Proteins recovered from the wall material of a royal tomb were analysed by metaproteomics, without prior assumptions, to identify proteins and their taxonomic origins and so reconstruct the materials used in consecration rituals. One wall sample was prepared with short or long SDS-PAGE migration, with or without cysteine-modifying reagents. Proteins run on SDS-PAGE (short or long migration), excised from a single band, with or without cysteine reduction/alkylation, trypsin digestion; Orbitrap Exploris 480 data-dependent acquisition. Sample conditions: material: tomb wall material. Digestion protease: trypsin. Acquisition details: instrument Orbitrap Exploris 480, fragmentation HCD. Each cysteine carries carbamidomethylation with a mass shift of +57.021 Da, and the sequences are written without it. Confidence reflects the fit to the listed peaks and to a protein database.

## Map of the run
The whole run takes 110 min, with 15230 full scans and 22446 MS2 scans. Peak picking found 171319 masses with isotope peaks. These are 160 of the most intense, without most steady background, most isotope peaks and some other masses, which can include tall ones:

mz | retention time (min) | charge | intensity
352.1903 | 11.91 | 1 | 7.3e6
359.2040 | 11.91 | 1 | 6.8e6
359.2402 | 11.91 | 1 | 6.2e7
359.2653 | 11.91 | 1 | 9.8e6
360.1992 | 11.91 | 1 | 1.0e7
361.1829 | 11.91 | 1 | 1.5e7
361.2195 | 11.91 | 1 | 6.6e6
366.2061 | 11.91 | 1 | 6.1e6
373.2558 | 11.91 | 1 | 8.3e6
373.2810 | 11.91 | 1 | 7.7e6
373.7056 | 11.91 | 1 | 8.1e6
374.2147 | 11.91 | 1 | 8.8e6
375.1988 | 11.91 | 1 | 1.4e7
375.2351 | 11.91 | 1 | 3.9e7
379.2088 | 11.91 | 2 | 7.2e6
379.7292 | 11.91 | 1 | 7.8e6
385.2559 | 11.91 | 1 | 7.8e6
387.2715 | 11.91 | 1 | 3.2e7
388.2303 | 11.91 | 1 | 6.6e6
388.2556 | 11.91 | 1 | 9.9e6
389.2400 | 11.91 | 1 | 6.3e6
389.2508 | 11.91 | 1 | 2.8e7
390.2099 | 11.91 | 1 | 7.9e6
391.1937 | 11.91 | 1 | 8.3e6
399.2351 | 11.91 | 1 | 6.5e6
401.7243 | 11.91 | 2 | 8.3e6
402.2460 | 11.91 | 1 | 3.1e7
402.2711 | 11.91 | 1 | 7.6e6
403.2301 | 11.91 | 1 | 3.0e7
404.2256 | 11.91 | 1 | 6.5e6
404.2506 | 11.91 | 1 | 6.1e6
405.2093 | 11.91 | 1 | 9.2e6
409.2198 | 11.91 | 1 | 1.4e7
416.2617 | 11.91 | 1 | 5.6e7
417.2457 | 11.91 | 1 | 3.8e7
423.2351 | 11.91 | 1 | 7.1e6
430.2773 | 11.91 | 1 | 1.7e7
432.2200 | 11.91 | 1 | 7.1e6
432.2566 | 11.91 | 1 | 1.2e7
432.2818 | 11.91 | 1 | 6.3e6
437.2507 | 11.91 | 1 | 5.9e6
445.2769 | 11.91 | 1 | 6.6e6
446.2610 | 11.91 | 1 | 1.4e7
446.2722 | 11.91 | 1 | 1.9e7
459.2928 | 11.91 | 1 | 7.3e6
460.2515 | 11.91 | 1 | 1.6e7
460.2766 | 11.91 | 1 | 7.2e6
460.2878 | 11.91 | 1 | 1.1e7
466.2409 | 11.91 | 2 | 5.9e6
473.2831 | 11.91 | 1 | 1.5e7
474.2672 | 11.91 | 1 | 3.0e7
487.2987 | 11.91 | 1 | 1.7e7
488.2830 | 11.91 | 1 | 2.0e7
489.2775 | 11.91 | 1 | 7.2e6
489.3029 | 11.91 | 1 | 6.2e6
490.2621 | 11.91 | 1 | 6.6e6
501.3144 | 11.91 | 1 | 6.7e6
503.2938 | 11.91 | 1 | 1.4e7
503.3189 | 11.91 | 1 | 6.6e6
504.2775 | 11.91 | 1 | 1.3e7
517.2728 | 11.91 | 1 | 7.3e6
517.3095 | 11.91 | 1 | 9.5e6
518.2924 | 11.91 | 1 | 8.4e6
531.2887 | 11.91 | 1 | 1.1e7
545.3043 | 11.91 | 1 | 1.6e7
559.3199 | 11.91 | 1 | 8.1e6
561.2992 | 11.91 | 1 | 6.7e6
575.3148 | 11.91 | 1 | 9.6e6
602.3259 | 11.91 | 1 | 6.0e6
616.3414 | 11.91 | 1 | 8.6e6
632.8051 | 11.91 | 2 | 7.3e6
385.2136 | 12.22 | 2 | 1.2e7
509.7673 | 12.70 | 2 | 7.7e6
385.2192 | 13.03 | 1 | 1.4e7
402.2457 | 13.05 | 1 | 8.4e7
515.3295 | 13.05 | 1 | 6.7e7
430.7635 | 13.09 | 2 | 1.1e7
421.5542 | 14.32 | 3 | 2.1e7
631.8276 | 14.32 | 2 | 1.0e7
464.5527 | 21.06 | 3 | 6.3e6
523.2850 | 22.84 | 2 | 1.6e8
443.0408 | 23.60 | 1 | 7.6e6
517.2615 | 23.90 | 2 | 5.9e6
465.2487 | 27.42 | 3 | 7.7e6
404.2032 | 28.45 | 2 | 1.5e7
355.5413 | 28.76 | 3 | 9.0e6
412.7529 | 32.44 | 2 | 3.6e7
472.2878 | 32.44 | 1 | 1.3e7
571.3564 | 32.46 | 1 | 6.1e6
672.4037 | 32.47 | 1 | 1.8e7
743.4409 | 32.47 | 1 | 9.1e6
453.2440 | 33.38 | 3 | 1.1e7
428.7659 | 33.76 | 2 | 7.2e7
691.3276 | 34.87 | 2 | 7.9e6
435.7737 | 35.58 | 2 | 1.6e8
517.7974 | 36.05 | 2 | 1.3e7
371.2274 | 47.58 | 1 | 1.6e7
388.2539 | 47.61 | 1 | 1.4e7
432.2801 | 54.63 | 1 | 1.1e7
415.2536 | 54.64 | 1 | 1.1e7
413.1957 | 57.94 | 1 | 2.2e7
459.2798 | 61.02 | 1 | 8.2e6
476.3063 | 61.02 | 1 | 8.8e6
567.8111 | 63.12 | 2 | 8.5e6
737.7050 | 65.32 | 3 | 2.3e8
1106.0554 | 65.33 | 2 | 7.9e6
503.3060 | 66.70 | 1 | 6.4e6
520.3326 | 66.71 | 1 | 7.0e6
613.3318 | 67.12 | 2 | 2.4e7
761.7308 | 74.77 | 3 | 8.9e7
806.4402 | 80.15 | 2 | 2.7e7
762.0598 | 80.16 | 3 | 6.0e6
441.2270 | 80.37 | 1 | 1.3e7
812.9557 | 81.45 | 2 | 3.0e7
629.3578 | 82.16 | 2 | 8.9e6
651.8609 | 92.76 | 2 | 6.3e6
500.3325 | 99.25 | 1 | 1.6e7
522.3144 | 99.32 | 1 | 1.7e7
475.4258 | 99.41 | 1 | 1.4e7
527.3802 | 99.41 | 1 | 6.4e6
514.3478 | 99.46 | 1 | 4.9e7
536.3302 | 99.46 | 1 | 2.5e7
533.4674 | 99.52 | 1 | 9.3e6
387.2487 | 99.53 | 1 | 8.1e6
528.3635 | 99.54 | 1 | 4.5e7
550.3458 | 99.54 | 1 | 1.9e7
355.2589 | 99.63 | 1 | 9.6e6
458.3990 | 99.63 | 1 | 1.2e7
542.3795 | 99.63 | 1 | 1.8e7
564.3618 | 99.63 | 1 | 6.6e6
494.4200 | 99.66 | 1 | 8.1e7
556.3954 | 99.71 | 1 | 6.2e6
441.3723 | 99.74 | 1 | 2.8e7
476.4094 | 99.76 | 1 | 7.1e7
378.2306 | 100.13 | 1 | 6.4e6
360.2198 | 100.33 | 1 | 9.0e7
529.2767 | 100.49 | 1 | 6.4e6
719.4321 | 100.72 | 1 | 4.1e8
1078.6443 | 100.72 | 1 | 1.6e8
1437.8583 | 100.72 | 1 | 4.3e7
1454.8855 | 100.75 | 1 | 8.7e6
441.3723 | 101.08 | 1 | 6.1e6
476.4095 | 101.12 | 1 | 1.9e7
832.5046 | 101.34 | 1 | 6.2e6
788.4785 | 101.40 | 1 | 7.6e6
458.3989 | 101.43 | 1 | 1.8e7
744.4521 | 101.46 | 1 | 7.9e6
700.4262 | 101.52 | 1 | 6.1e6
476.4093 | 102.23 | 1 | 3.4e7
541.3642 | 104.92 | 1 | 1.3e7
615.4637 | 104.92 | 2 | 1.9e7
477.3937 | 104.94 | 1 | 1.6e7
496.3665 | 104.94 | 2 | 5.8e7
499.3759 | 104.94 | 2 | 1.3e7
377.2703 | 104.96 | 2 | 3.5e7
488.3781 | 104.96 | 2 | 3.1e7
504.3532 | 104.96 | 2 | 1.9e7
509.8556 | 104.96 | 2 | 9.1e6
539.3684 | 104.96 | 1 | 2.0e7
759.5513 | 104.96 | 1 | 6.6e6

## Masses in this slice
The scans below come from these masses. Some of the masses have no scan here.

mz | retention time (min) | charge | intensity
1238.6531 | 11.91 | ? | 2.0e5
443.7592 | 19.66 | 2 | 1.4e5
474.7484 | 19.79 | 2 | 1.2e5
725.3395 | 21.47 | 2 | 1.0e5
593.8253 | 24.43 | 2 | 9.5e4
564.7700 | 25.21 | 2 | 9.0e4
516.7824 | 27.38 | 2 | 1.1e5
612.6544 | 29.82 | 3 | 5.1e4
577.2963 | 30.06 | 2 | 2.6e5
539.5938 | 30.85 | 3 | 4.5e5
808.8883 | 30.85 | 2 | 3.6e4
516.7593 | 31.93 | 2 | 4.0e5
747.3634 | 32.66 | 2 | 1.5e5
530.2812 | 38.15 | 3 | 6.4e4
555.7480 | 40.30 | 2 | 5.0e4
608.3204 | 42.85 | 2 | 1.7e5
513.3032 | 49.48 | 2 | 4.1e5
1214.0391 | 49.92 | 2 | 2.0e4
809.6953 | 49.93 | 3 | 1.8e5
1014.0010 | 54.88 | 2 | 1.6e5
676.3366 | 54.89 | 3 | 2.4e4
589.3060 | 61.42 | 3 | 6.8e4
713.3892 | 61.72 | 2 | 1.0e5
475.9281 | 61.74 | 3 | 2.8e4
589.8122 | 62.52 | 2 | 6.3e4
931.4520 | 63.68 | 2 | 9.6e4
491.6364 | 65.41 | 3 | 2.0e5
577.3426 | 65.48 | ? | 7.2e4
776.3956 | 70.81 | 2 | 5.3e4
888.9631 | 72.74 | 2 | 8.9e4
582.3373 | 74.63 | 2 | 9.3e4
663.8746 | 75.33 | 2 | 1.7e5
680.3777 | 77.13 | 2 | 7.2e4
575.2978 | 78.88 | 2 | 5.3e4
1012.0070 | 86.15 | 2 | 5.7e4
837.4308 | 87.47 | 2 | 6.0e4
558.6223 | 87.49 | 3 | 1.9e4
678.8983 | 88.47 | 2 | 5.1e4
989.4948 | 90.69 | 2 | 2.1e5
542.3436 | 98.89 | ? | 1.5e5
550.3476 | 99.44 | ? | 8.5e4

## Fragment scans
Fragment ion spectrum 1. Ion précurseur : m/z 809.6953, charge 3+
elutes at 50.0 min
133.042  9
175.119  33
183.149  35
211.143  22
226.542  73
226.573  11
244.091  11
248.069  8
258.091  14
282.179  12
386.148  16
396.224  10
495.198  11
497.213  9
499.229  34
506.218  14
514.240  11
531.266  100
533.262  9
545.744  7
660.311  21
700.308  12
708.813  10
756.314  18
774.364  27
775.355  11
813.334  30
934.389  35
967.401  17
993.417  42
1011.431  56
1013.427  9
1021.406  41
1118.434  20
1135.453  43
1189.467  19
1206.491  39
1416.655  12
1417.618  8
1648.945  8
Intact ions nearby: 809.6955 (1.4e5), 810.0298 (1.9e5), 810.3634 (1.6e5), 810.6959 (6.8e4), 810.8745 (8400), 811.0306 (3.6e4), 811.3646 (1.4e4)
Plausible peptides:
1. LPCQPCGPTPLANSCNEPCVR: high
Annotated peaks:
Imm-C(cam): 133.042
y1: 175.119
a2: 183.149
b2: 211.143
NE internal: 244.091
SC internal: 248.069
PC internal: 258.091
PLA internal: 282.179
PCQ internal: 386.148
PLAN internal: 396.224
b4: 499.229
y4-NH3: 514.240
y4: 531.266
y5: 660.311
y12-NH3^2: 700.308
y12^2: 708.813
b6: 756.314
y6: 774.364
b7: 813.334
y7: 934.389
b9-H2O: 993.417
b9: 1011.431
y8: 1021.406
y9-NH3: 1118.434
y9: 1135.453
y10-NH3: 1189.467
y10: 1206.491
y12: 1416.655

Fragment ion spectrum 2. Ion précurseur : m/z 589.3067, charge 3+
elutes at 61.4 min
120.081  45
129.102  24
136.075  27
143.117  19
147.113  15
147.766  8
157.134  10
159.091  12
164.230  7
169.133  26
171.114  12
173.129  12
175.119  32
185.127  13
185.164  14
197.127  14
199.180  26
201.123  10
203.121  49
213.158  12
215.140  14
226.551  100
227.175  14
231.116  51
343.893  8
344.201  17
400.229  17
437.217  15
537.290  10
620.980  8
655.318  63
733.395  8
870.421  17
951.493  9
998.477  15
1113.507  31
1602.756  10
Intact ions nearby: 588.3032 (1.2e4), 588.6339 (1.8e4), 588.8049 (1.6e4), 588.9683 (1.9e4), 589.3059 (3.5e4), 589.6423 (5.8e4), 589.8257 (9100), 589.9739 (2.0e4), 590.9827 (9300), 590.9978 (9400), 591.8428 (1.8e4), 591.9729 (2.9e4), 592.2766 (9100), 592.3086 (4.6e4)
Plausible peptides:
1. MVILPVDQGFEHGPAR: high
Annotated peaks:
Imm-F: 120.081
PV-CO internal: 169.133
y1: 175.119
VI-CO internal: 185.164
PV internal: 197.127
IL-CO internal: 199.180
a2: 203.121
VI internal: 213.158
IL internal: 227.175
b2: 231.116
b3: 344.201
y4: 400.229
y5: 537.290
y12^2: 655.318
y8: 870.421
y9: 998.477
y10: 1113.507

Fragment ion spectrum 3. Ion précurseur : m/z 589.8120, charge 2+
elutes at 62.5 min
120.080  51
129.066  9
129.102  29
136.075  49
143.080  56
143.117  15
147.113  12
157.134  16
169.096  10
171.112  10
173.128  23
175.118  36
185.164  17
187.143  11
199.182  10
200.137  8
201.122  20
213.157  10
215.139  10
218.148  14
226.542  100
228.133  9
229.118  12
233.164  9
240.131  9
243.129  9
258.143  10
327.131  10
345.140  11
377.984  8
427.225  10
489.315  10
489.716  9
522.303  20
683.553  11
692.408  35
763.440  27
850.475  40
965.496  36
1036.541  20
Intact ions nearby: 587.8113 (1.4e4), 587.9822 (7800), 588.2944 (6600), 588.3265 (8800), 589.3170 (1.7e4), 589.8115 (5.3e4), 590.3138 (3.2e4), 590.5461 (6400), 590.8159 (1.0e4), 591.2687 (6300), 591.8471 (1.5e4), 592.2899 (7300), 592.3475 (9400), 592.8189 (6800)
Plausible peptides:
1. AAADSAGLSLFR: high
Annotated peaks:
Imm-F: 120.080
b2: 143.080
y1: 175.118
GLS-H2O internal: 240.131
GLS internal: 258.143
AADS internal: 345.140
y4: 522.303
y6: 692.408
y7: 763.440
y8: 850.475
y9: 965.496
y10: 1036.541

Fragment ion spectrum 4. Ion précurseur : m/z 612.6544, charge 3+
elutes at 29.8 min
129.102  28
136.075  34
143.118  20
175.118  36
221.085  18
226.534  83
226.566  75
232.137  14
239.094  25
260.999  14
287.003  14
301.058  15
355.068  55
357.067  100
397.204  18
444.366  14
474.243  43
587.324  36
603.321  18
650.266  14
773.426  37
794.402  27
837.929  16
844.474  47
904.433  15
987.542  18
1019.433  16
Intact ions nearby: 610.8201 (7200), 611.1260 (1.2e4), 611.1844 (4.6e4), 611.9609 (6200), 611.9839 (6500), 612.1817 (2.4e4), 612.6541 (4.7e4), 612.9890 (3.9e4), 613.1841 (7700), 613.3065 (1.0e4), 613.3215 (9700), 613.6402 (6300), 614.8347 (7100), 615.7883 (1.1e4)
Plausible peptides:
1. QHQALSQQAASVIGNQR: fairly high
Annotated peaks:
y1: 175.118
b7^2: 397.204
y4: 474.243
y5: 587.324
y7: 773.426
y8: 844.474
b8-NH3: 904.433

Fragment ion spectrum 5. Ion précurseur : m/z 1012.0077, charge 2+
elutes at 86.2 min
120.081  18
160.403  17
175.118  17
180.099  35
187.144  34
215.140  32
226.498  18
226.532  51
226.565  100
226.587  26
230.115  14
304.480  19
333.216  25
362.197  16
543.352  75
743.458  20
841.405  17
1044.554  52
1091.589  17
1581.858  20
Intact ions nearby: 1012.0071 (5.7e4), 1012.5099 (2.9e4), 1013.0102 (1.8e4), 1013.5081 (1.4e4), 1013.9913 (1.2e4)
Plausible peptides:
1. TLTQCFDLGEDSLPLSVK: fairly high
Annotated peaks:
Imm-F: 120.081
a2: 187.144
b2: 215.140
TQ internal: 230.115
y3: 333.216
y5: 543.352
y7: 743.458
y10: 1044.554

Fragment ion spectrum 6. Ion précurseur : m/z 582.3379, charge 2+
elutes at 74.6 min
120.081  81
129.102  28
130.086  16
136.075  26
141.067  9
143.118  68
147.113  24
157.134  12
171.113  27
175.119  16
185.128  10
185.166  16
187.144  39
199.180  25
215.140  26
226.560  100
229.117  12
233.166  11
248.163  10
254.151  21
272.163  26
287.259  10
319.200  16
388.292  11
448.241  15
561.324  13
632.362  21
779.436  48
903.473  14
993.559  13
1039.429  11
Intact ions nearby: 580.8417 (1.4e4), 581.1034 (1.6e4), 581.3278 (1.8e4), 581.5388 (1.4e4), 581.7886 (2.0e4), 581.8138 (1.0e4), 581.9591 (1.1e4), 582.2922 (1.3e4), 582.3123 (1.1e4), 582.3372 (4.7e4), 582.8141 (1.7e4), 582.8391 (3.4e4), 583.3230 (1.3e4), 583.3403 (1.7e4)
Plausible peptides:
1. GITLFAIEATK: high
Annotated peaks:
Imm-F: 120.081
y1-H2O: 129.102
y1-NH3: 130.086
a2: 143.118
y1: 147.113
AI-CO internal: 157.134
b2: 171.113
AI internal: 185.128
IT-CO internal: 187.144
IT internal: 215.140
y2: 248.163
b3-H2O: 254.151
b3: 272.163
y3: 319.200
y4: 448.241
y5: 561.324
y6: 632.362
y7: 779.436
y9: 993.559

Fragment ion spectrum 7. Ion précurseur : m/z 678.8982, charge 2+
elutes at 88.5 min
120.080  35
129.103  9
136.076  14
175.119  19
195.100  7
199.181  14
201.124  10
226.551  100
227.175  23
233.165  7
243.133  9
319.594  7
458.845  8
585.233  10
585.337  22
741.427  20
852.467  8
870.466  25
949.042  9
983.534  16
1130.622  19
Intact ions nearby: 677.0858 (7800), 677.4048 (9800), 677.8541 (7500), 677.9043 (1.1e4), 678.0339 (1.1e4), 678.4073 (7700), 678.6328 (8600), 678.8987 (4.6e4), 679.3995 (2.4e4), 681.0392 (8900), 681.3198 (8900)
Plausible peptides:
1. ILFLEGVPEIAR: high
Annotated peaks:
Imm-F: 120.080
y1: 175.119
a2: 199.181
b2: 227.175
LE internal: 243.133
y5: 585.337
y7: 741.427
y8-H2O: 852.467
y8: 870.466
y10: 1130.622

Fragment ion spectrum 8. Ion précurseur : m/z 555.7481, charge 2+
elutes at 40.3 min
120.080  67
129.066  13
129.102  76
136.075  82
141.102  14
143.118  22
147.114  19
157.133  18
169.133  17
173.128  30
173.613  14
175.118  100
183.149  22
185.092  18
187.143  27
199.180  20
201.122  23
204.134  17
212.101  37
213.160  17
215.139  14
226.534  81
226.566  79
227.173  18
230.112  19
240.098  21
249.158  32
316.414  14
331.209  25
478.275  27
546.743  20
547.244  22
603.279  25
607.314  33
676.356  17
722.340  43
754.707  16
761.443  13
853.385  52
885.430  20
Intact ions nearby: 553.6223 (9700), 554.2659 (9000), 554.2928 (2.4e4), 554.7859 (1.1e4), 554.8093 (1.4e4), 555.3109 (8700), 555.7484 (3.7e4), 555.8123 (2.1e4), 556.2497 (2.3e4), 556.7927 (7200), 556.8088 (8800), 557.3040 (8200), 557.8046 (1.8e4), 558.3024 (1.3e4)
Plausible peptides:
1. QEMDEFGVR: high
Annotated peaks:
Imm-F: 120.080
y1: 175.118
a2: 230.112
b2-H2O: 240.098
y3: 331.209
y4: 478.275
parent-H2O^2: 546.743
parent-H2O^2+i: 547.244
y5: 607.314
y6: 722.340
y7: 853.385

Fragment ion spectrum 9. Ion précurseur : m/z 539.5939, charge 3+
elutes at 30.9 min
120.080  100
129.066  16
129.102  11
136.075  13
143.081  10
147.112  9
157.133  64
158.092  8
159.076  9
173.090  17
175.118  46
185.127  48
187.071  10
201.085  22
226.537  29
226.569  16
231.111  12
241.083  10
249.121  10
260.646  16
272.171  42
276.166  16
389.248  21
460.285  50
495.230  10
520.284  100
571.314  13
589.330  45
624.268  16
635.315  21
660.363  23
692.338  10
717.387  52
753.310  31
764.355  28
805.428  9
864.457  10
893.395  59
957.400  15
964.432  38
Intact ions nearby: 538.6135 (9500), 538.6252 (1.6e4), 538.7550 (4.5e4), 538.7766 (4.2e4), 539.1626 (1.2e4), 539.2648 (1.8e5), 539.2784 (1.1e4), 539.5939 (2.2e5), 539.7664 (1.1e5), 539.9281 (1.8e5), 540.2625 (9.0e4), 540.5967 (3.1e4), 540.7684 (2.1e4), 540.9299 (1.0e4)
Plausible peptides:
1. AASHQEEFGAEALTR: high
Annotated peaks:
Imm-F: 120.080
GA internal: 129.066
b2: 143.081
AL-CO internal: 157.133
y1-NH3: 158.092
AS internal: 159.076
AE-CO internal: 173.090
y1: 175.118
AL internal: 185.127
AE internal: 201.085
y2: 276.166
y3: 389.248
y4: 460.285
b5: 495.230
y5-H2O: 571.314
y5: 589.330
b6: 624.268
y6: 660.363
y7: 717.387
b7: 753.310
y14-H2O^2: 764.355
y8: 864.457
b9: 957.400

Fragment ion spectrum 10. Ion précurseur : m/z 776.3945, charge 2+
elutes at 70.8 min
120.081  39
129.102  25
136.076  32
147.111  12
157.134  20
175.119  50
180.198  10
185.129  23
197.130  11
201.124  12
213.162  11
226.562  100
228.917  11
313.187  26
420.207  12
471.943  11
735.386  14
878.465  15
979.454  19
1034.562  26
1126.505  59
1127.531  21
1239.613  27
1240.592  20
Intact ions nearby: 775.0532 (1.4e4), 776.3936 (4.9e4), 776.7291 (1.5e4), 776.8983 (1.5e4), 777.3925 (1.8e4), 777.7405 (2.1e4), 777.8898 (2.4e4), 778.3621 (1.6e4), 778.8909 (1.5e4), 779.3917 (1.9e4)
Plausible peptides:
1. ALQIFDETTCVVR: high
Annotated peaks:
Imm-F: 120.081
a2: 157.134
y1: 175.119
b2: 185.129
b3: 313.187
y6: 735.386
y8: 979.454
y10: 1239.613

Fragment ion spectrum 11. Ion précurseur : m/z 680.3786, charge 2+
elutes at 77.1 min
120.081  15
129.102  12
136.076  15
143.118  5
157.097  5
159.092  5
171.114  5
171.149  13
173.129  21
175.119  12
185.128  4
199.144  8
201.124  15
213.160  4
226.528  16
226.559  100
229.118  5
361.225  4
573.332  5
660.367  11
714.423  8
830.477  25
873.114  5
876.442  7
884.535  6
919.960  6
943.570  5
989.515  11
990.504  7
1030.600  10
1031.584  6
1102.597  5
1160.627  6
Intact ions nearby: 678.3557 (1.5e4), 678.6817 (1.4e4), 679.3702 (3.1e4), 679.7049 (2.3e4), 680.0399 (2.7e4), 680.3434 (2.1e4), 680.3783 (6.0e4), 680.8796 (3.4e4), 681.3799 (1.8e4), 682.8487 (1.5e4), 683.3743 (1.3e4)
Plausible peptides:
1. SLESLGISLEGVR: fairly high
Annotated peaks:
a2: 173.129
y1: 175.119
b2: 201.124
y5: 573.332
y6: 660.367
y8: 830.477
y9: 943.570
y10: 1030.600

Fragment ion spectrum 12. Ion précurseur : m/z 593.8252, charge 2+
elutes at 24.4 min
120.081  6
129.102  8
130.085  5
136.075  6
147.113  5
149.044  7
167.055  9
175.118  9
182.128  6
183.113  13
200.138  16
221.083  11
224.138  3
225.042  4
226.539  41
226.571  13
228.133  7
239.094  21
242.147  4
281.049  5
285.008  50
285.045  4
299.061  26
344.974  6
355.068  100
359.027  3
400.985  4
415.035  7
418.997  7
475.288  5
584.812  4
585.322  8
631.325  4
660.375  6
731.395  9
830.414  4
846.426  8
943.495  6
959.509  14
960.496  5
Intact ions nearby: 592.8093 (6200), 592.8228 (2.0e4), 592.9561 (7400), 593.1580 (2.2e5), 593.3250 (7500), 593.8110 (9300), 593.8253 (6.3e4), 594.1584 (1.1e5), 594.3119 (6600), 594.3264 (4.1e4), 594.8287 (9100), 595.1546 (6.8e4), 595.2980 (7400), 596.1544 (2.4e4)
Plausible peptides:
1. QVLDAANTQVK: high
Annotated peaks:
y1-H2O: 129.102
y1-NH3: 130.085
y1: 147.113
a2: 200.138
b2: 228.133
y4: 475.288
parent-H2O^2: 584.812
parent-NH3^2: 585.322
y6: 660.375
y7: 731.395
y8: 846.426
y9: 959.509

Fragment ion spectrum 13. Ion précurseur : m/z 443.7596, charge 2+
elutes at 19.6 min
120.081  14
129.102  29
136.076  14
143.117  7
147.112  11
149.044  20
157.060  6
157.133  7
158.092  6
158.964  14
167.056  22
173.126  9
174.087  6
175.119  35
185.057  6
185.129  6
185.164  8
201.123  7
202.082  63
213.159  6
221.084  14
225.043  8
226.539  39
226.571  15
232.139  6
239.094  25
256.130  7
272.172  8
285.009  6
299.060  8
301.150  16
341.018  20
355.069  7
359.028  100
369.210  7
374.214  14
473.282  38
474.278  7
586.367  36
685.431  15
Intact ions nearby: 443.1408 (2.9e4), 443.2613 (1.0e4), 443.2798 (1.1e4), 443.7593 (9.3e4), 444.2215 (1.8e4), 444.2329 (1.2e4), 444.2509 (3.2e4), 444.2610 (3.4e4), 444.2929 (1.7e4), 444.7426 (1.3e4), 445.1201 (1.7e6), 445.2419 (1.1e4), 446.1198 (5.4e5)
Plausible peptides:
1. SNVIVAGAR: fairly high
Annotated peaks:
y1-NH3: 158.092
a2: 174.087
y1: 175.119
b2-NH3: 185.057
b2: 202.082
b3: 301.150
y4: 374.214
y5: 473.282
y6: 586.367
y7: 685.431

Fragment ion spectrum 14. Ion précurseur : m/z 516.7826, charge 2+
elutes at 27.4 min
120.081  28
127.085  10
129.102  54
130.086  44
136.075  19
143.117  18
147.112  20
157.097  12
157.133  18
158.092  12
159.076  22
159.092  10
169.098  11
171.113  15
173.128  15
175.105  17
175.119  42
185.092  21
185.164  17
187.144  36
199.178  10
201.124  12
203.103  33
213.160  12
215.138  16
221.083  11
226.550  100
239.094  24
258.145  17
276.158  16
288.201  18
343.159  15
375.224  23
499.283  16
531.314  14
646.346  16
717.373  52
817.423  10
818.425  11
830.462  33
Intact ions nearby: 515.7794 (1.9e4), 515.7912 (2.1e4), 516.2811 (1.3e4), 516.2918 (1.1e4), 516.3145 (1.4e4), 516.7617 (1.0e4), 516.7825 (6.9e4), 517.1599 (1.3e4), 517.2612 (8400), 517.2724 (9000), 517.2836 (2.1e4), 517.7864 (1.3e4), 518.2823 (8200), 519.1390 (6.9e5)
Plausible peptides:
1. TTIADGVVEK: high
Annotated peaks:
y1-H2O: 129.102
y1-NH3: 130.086
y1: 147.112
a2: 175.105
b2-H2O: 185.092
b2: 203.103
y2-H2O: 258.145
y2: 276.158
ADGV internal: 343.159
y3: 375.224
y5: 531.314
y6: 646.346
y7: 717.373
y8: 830.462

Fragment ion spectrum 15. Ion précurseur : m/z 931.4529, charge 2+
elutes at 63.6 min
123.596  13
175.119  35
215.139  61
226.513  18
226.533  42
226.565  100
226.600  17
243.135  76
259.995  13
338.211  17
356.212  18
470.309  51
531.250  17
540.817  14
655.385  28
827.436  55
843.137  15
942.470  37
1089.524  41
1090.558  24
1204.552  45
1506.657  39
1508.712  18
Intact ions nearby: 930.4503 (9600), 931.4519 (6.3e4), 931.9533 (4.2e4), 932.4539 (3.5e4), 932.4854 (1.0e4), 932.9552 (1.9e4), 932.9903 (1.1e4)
Plausible peptides:
1. ELLSSQDFDGDNAPVVR: high
Annotated peaks:
y1: 175.119
a2: 215.139
b2: 243.135
b3-H2O: 338.211
b3: 356.212
y4: 470.309
y6: 655.385
y8: 827.436
y9: 942.470
y10: 1089.524
y11: 1204.552
y14: 1506.657

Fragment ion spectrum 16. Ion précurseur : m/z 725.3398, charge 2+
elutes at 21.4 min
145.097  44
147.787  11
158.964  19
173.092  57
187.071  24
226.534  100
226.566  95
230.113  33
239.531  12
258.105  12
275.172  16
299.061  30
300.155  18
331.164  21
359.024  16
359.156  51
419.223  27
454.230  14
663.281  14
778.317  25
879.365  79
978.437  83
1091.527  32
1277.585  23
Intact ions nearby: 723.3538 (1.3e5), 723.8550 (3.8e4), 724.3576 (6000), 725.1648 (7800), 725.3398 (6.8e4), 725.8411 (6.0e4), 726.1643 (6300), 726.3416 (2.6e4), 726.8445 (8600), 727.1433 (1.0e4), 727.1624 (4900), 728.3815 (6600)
Plausible peptides:
1. TAGEIVTDEDGSGAK: high
Annotated peaks:
a2: 145.097
b2: 173.092
GE internal: 187.071
b3: 230.113
y3: 275.172
GEI internal: 300.155
b4: 359.156
y5: 419.223
b5-H2O: 454.230
y8: 778.317
y9: 879.365
y10: 978.437
y11: 1091.527
y13: 1277.585

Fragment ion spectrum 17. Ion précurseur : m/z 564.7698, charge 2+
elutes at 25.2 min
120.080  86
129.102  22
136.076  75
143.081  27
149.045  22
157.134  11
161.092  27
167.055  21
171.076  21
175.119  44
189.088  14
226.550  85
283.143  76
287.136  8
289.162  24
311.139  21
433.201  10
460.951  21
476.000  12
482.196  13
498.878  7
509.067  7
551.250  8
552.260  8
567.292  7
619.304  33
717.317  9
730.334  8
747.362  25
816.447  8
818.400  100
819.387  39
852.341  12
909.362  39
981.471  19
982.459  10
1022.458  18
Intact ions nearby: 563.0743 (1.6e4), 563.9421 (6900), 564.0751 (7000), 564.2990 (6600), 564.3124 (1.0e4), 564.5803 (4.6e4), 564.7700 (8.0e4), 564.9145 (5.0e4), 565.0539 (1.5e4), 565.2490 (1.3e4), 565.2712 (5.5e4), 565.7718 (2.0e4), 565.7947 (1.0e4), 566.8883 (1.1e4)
Plausible peptides: unidentified

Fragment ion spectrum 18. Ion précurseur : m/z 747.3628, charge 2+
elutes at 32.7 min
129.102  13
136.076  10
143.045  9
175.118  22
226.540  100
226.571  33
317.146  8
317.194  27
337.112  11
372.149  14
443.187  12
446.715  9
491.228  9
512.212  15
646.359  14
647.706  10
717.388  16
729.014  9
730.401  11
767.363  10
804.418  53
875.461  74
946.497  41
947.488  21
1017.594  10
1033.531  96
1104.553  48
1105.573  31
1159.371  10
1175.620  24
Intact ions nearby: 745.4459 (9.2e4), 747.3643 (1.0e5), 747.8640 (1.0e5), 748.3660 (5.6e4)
Plausible peptides:
1. GSSSAASAASATIDAAR: high
Annotated peaks:
y1: 175.118
SSAA internal: 317.146
y3: 317.194
b5-H2O: 372.149
b6-H2O: 443.187
y6: 646.359
y7: 717.388
y8: 804.418
y9: 875.461
y10: 946.497
y11: 1033.531
y12: 1104.553
y13: 1175.620

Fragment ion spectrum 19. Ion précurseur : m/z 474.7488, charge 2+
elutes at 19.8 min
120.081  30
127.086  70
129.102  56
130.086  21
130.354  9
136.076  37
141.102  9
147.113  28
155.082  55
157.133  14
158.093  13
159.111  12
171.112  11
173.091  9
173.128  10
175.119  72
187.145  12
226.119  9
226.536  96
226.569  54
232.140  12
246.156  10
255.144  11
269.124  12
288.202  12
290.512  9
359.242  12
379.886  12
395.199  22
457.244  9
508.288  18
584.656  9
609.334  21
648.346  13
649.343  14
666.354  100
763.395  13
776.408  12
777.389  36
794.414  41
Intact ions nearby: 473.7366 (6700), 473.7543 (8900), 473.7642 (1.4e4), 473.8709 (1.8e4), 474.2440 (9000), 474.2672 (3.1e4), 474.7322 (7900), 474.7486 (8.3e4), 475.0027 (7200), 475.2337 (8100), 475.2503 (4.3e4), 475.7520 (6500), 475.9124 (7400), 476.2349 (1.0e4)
Plausible peptides:
1. GPQGTLYGR: high
Annotated peaks:
a2: 127.086
Imm-Y: 136.076
b2: 155.082
y1-NH3: 158.093
y1: 175.119
PQ internal: 226.119
y2: 232.140
a3: 255.144
y3: 395.199
y4: 508.288
y5: 609.334
y6-H2O: 648.346
y6: 666.354
y7-H2O: 776.408
y7-NH3: 777.389
y7: 794.414

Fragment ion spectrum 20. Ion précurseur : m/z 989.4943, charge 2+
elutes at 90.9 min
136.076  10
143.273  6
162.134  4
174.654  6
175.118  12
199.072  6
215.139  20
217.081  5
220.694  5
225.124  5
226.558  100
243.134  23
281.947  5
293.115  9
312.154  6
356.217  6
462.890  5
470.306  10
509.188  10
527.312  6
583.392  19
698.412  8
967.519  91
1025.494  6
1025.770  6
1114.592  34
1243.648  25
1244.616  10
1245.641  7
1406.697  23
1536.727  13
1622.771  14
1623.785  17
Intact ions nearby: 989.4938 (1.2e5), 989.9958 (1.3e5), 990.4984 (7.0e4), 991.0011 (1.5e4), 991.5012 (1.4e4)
Plausible peptides:
1. ELLSEYEFPGDDIPVVR: high
Annotated peaks:
Imm-Y: 136.076
y1: 175.118
SE-H2O internal: 199.072
a2: 215.139
SE internal: 217.081
b2-H2O: 225.124
b2: 243.134
EY internal: 293.115
b3: 356.217
y4: 470.306
SEYE internal: 509.188
y5: 583.392
y6: 698.412
y9: 967.519
y10: 1114.592
y12: 1406.697
y14: 1622.771
y14+i: 1623.785

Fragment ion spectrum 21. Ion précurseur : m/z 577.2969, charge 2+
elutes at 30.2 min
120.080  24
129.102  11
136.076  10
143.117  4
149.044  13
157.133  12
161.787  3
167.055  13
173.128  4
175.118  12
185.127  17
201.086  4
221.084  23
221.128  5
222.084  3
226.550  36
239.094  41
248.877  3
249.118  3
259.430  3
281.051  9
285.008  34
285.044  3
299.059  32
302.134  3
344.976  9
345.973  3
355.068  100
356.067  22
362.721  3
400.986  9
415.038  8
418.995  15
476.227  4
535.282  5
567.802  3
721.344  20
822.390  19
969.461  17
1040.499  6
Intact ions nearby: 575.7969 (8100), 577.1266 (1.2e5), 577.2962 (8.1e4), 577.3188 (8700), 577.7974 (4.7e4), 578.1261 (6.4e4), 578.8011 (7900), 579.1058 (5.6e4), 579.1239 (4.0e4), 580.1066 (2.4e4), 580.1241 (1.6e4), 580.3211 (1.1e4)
Plausible peptides:
1. IAFTGETTTGR: high
Annotated peaks:
Imm-F: 120.080
a2: 157.133
y1: 175.118
b2: 185.127
y9-H2O^2: 476.227
y5: 535.282
y7: 721.344
y8: 822.390
y9: 969.461
y10: 1040.499

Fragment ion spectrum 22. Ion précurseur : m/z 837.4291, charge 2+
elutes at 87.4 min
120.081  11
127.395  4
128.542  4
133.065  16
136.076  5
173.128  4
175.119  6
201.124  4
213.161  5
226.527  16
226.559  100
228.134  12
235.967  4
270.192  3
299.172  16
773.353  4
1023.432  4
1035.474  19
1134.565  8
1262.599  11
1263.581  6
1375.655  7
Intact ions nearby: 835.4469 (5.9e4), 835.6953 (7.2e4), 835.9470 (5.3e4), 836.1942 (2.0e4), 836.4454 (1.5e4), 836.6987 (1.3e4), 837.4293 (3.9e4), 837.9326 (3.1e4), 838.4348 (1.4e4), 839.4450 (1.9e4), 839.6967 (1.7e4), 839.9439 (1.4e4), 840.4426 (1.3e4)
Plausible peptides:
1. LNAIQVGETAEEMLR: fairly high
Annotated peaks:
y1: 175.119
b2: 228.134
y2-H2O: 270.192
b3: 299.172
y9: 1035.474
y11: 1262.599

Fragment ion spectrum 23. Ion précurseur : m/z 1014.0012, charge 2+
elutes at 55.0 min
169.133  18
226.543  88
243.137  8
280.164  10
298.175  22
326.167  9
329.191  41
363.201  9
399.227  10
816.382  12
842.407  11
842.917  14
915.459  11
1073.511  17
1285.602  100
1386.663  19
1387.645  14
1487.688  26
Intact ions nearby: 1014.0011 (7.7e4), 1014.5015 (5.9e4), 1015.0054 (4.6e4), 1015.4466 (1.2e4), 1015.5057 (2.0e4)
Plausible peptides:
1. EITPVTTPDGTVVSADDGPR: fairly high
Annotated peaks:
b2: 243.137
TPV-H2O internal: 280.164
TPV internal: 298.175
b3-H2O: 326.167
y3: 329.191
y8: 816.382
y17^2: 842.407
y9: 915.459
y11: 1073.511
y13: 1285.602
y14: 1386.663
y15: 1487.688

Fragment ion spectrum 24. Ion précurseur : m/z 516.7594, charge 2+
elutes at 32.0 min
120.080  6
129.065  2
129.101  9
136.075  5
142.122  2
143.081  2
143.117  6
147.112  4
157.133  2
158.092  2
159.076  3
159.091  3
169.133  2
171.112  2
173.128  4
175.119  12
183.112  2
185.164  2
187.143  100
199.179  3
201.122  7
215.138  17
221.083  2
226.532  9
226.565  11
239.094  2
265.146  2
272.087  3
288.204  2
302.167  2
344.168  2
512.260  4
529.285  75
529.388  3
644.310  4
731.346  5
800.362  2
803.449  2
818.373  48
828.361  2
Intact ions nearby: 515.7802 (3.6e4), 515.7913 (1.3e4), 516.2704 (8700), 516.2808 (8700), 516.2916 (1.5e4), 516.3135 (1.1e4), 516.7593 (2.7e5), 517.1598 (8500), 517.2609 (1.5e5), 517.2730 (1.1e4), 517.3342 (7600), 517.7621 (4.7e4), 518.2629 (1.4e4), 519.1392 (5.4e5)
Plausible peptides:
1. TLSSDPAWR: high
Annotated peaks:
y1-NH3: 158.092
Imm-W: 159.091
LS-CO internal: 173.128
y1: 175.119
LS-H2O internal: 183.112
a2: 187.143
LS internal: 201.122
b2: 215.138
y4^2: 265.146
b3: 302.167
y2-NH3: 344.168
y4-NH3: 512.260
y4: 529.285
y5: 644.310
y6: 731.346
y7-H2O: 800.362
y7: 818.373

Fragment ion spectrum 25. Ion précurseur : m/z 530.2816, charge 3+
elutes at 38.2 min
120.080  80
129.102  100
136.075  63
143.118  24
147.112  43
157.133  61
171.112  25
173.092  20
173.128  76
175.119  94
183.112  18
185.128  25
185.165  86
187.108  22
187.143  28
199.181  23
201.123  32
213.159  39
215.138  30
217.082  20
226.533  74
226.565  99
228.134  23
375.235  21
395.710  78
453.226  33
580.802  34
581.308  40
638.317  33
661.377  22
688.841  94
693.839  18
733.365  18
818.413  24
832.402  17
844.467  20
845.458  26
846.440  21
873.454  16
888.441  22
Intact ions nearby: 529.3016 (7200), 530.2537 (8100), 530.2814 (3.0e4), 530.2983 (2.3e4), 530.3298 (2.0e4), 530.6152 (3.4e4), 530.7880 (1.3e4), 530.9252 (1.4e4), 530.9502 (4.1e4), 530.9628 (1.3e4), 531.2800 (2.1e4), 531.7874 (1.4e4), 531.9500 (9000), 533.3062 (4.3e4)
Plausible peptides:
1. VLTDAAIN[Deamidated]GRSDSLR: high
Annotated peaks:
y1: 175.119
a2: 185.165
b2: 213.159
y3: 375.235
y7^2: 395.710
y8^2: 453.226
y11^2: 580.802
y11^2+i: 581.308
y12^2: 638.317
y13^2: 688.841

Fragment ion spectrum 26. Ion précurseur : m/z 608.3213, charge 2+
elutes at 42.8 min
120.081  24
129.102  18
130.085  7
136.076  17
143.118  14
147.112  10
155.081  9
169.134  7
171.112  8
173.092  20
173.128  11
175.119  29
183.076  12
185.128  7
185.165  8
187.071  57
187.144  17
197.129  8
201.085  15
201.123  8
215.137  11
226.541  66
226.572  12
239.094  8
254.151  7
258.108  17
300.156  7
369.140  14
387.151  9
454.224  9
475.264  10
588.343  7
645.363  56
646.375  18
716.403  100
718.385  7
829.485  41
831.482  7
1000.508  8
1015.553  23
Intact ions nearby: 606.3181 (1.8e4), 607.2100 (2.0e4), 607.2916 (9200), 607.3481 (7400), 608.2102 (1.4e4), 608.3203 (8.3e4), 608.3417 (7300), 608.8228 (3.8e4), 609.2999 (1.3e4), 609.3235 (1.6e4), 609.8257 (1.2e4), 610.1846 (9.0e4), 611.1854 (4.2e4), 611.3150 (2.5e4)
Plausible peptides:
1. EAGEIAGLNVSR: high
Annotated peaks:
GL-CO internal: 143.118
GL internal: 171.112
a2: 173.092
y1: 175.119
b2-H2O: 183.076
IA internal: 185.128
GE internal: 187.071
b2: 201.085
b3: 258.108
GEI internal: 300.156
b4-H2O: 369.140
b4: 387.151
y4: 475.264
y5: 588.343
y6: 645.363
y7: 716.403
y8: 829.485
y10: 1015.553

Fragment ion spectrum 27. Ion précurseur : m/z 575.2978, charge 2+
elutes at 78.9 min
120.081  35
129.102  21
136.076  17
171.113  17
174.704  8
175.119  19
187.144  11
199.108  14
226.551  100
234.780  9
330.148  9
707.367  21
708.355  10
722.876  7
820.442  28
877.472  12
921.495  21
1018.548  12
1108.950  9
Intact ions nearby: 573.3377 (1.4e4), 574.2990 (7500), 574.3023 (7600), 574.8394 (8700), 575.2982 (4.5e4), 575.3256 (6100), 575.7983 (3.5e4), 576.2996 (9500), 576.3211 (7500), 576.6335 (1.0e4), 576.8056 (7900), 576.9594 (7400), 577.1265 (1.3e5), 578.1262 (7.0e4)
Plausible peptides:
1. MPTLGAWAFR: high
Annotated peaks:
Imm-F: 120.081
y1: 175.119
b3: 330.148
y6: 707.367
y7: 820.442
y8: 921.495
y9: 1018.548

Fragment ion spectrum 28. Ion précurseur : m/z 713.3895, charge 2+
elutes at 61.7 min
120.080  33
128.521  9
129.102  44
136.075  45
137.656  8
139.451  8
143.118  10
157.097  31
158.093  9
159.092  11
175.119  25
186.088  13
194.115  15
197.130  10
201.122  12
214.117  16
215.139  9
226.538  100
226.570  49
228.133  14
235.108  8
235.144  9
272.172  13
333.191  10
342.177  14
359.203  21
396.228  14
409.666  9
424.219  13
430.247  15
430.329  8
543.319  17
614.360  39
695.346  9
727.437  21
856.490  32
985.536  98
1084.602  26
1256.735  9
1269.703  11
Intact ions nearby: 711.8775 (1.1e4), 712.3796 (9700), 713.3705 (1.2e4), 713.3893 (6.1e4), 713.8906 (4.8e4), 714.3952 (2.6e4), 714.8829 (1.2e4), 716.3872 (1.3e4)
Plausible peptides:
1. GVANVEEIALASPR: high
Annotated peaks:
a2: 129.102
b2: 157.097
y1-NH3: 158.093
y1: 175.119
AN internal: 186.088
NV internal: 214.117
b3: 228.133
y2: 272.172
b4: 342.177
y3: 359.203
b5-NH3: 424.219
y4: 430.247
y5: 543.319
y6: 614.360
y7: 727.437
y8: 856.490
y9: 985.536
y10: 1084.602
y12: 1269.703

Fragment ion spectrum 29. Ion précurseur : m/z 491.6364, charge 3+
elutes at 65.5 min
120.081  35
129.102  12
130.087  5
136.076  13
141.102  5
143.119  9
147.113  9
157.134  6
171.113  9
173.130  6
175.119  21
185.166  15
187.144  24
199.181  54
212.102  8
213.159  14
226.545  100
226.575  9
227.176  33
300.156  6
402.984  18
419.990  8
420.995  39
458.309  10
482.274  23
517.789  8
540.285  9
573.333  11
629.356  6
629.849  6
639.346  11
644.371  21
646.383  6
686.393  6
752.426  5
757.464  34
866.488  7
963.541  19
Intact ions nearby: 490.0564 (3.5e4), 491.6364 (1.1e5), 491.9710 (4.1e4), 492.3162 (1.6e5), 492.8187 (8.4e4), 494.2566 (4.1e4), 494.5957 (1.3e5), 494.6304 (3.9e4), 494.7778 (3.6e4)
Plausible peptides:
1. LLLVAPNIVHVER: high
Annotated peaks:
y1: 175.119
a2: 199.181
b2: 227.176
y8^2: 482.274
y9^2: 517.789
y4: 540.285
y5: 639.346
y6: 752.426
y7: 866.488
y8: 963.541

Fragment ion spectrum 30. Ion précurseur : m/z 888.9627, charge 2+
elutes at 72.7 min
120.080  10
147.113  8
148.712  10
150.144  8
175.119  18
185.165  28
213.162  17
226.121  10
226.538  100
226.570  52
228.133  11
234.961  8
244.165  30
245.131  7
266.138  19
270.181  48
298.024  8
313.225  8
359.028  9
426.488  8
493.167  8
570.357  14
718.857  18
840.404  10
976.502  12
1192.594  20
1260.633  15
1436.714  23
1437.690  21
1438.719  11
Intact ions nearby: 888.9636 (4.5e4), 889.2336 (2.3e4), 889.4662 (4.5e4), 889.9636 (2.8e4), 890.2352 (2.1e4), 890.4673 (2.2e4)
Plausible peptides:
1. IVGAPFSEENYGVGLPK: high
Annotated peaks:
Imm-F: 120.080
y1: 147.113
a2: 185.165
b2: 213.162
GAP internal: 226.121
VGA internal: 228.133
y2: 244.165
b3: 270.181
y6: 570.357
y13^2: 718.857
y9: 976.502
y11: 1192.594
y13: 1436.714

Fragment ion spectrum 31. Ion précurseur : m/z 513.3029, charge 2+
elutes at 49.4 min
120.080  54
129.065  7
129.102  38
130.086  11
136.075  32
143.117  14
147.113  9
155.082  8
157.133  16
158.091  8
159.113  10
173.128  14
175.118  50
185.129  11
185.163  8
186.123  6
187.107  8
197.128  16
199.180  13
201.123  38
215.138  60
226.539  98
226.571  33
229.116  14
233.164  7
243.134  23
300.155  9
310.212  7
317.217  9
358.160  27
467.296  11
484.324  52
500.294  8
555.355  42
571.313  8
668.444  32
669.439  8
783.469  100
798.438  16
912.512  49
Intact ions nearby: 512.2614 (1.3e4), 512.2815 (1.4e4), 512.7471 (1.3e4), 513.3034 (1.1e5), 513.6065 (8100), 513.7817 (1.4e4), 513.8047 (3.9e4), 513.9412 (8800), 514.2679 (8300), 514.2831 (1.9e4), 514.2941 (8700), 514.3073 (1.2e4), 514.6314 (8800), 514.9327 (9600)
Plausible peptides:
1. IEDIAPIVR: high
Annotated peaks:
IA-CO internal: 157.133
y1-NH3: 158.091
y1: 175.118
IA internal: 185.129
DI-CO internal: 201.123
a2: 215.138
DI internal: 229.116
b2: 243.134
DIA internal: 300.155
PIV internal: 310.212
b3: 358.160
y4-NH3: 467.296
y4: 484.324
y5: 555.355
y6: 668.444
y7: 783.469
y8: 912.512

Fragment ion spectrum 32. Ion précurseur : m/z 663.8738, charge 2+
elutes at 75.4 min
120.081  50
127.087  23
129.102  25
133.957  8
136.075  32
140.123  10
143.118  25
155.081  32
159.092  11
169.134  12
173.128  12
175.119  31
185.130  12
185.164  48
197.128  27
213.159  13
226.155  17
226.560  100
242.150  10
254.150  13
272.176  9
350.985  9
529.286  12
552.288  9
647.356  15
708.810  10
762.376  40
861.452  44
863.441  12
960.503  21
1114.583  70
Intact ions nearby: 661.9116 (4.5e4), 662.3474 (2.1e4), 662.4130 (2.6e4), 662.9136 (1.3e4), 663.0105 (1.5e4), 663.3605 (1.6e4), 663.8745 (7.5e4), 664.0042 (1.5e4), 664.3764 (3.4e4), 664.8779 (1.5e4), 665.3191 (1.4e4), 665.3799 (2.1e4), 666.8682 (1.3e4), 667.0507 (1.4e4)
Plausible peptides:
1. VIGPVVDVEFPR: high
Annotated peaks:
Imm-F: 120.081
GP-CO internal: 127.087
GP internal: 155.081
PV-CO internal: 169.134
y1: 175.119
a2: 185.164
PV internal: 197.128
b2: 213.159
GPV internal: 254.150
y2: 272.176
y9^2: 529.286
y5: 647.356
y6: 762.376
y7: 861.452
y8: 960.503
y10: 1114.583

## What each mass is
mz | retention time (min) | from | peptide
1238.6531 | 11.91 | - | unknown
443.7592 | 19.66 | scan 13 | SNVIVAGAR
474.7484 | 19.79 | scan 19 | GPQGTLYGR
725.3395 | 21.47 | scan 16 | TAGEIVTDEDGSGAK
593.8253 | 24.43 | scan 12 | QVLDAANTQVK
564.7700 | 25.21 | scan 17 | unknown
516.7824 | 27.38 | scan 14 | TTIADGVVEK
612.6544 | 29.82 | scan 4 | QHQALSQQAASVIGNQR
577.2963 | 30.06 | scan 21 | IAFTGETTTGR
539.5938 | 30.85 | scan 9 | AASHQEEFGAEALTR
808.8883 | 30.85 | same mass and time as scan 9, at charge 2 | AASHQEEFGAEALTR
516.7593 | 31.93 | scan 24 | TLSSDPAWR
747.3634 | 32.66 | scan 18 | GSSSAASAASATIDAAR
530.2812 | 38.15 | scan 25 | VLTDAAIN[Deamidated]GRSDSLR
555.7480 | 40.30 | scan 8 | QEMDEFGVR
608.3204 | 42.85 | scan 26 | EAGEIAGLNVSR
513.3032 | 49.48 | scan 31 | IEDIAPIVR
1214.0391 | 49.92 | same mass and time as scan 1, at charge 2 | LPCQPCGPTPLANSCNEPCVR
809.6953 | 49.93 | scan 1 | LPCQPCGPTPLANSCNEPCVR
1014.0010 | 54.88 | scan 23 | EITPVTTPDGTVVSADDGPR
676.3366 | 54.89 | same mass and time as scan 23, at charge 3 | EITPVTTPDGTVVSADDGPR
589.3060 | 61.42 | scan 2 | MVILPVDQGFEHGPAR
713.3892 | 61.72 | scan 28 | GVANVEEIALASPR
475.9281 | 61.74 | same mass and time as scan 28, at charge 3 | GVANVEEIALASPR
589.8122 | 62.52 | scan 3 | AAADSAGLSLFR
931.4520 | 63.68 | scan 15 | ELLSSQDFDGDNAPVVR
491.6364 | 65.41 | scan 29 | LLLVAPNIVHVER
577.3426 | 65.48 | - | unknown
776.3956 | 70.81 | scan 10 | ALQIFDETTCVVR
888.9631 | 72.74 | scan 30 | IVGAPFSEENYGVGLPK
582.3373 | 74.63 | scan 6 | GITLFAIEATK
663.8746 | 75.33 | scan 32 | VIGPVVDVEFPR
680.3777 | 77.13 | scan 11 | SLESLGISLEGVR
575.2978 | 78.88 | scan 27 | MPTLGAWAFR
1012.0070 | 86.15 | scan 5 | TLTQCFDLGEDSLPLSVK
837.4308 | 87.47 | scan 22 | LNAIQVGETAEEMLR
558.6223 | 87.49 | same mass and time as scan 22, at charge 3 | LNAIQVGETAEEMLR
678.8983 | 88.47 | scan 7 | ILFLEGVPEIAR
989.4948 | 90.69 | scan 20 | ELLSEYEFPGDDIPVVR
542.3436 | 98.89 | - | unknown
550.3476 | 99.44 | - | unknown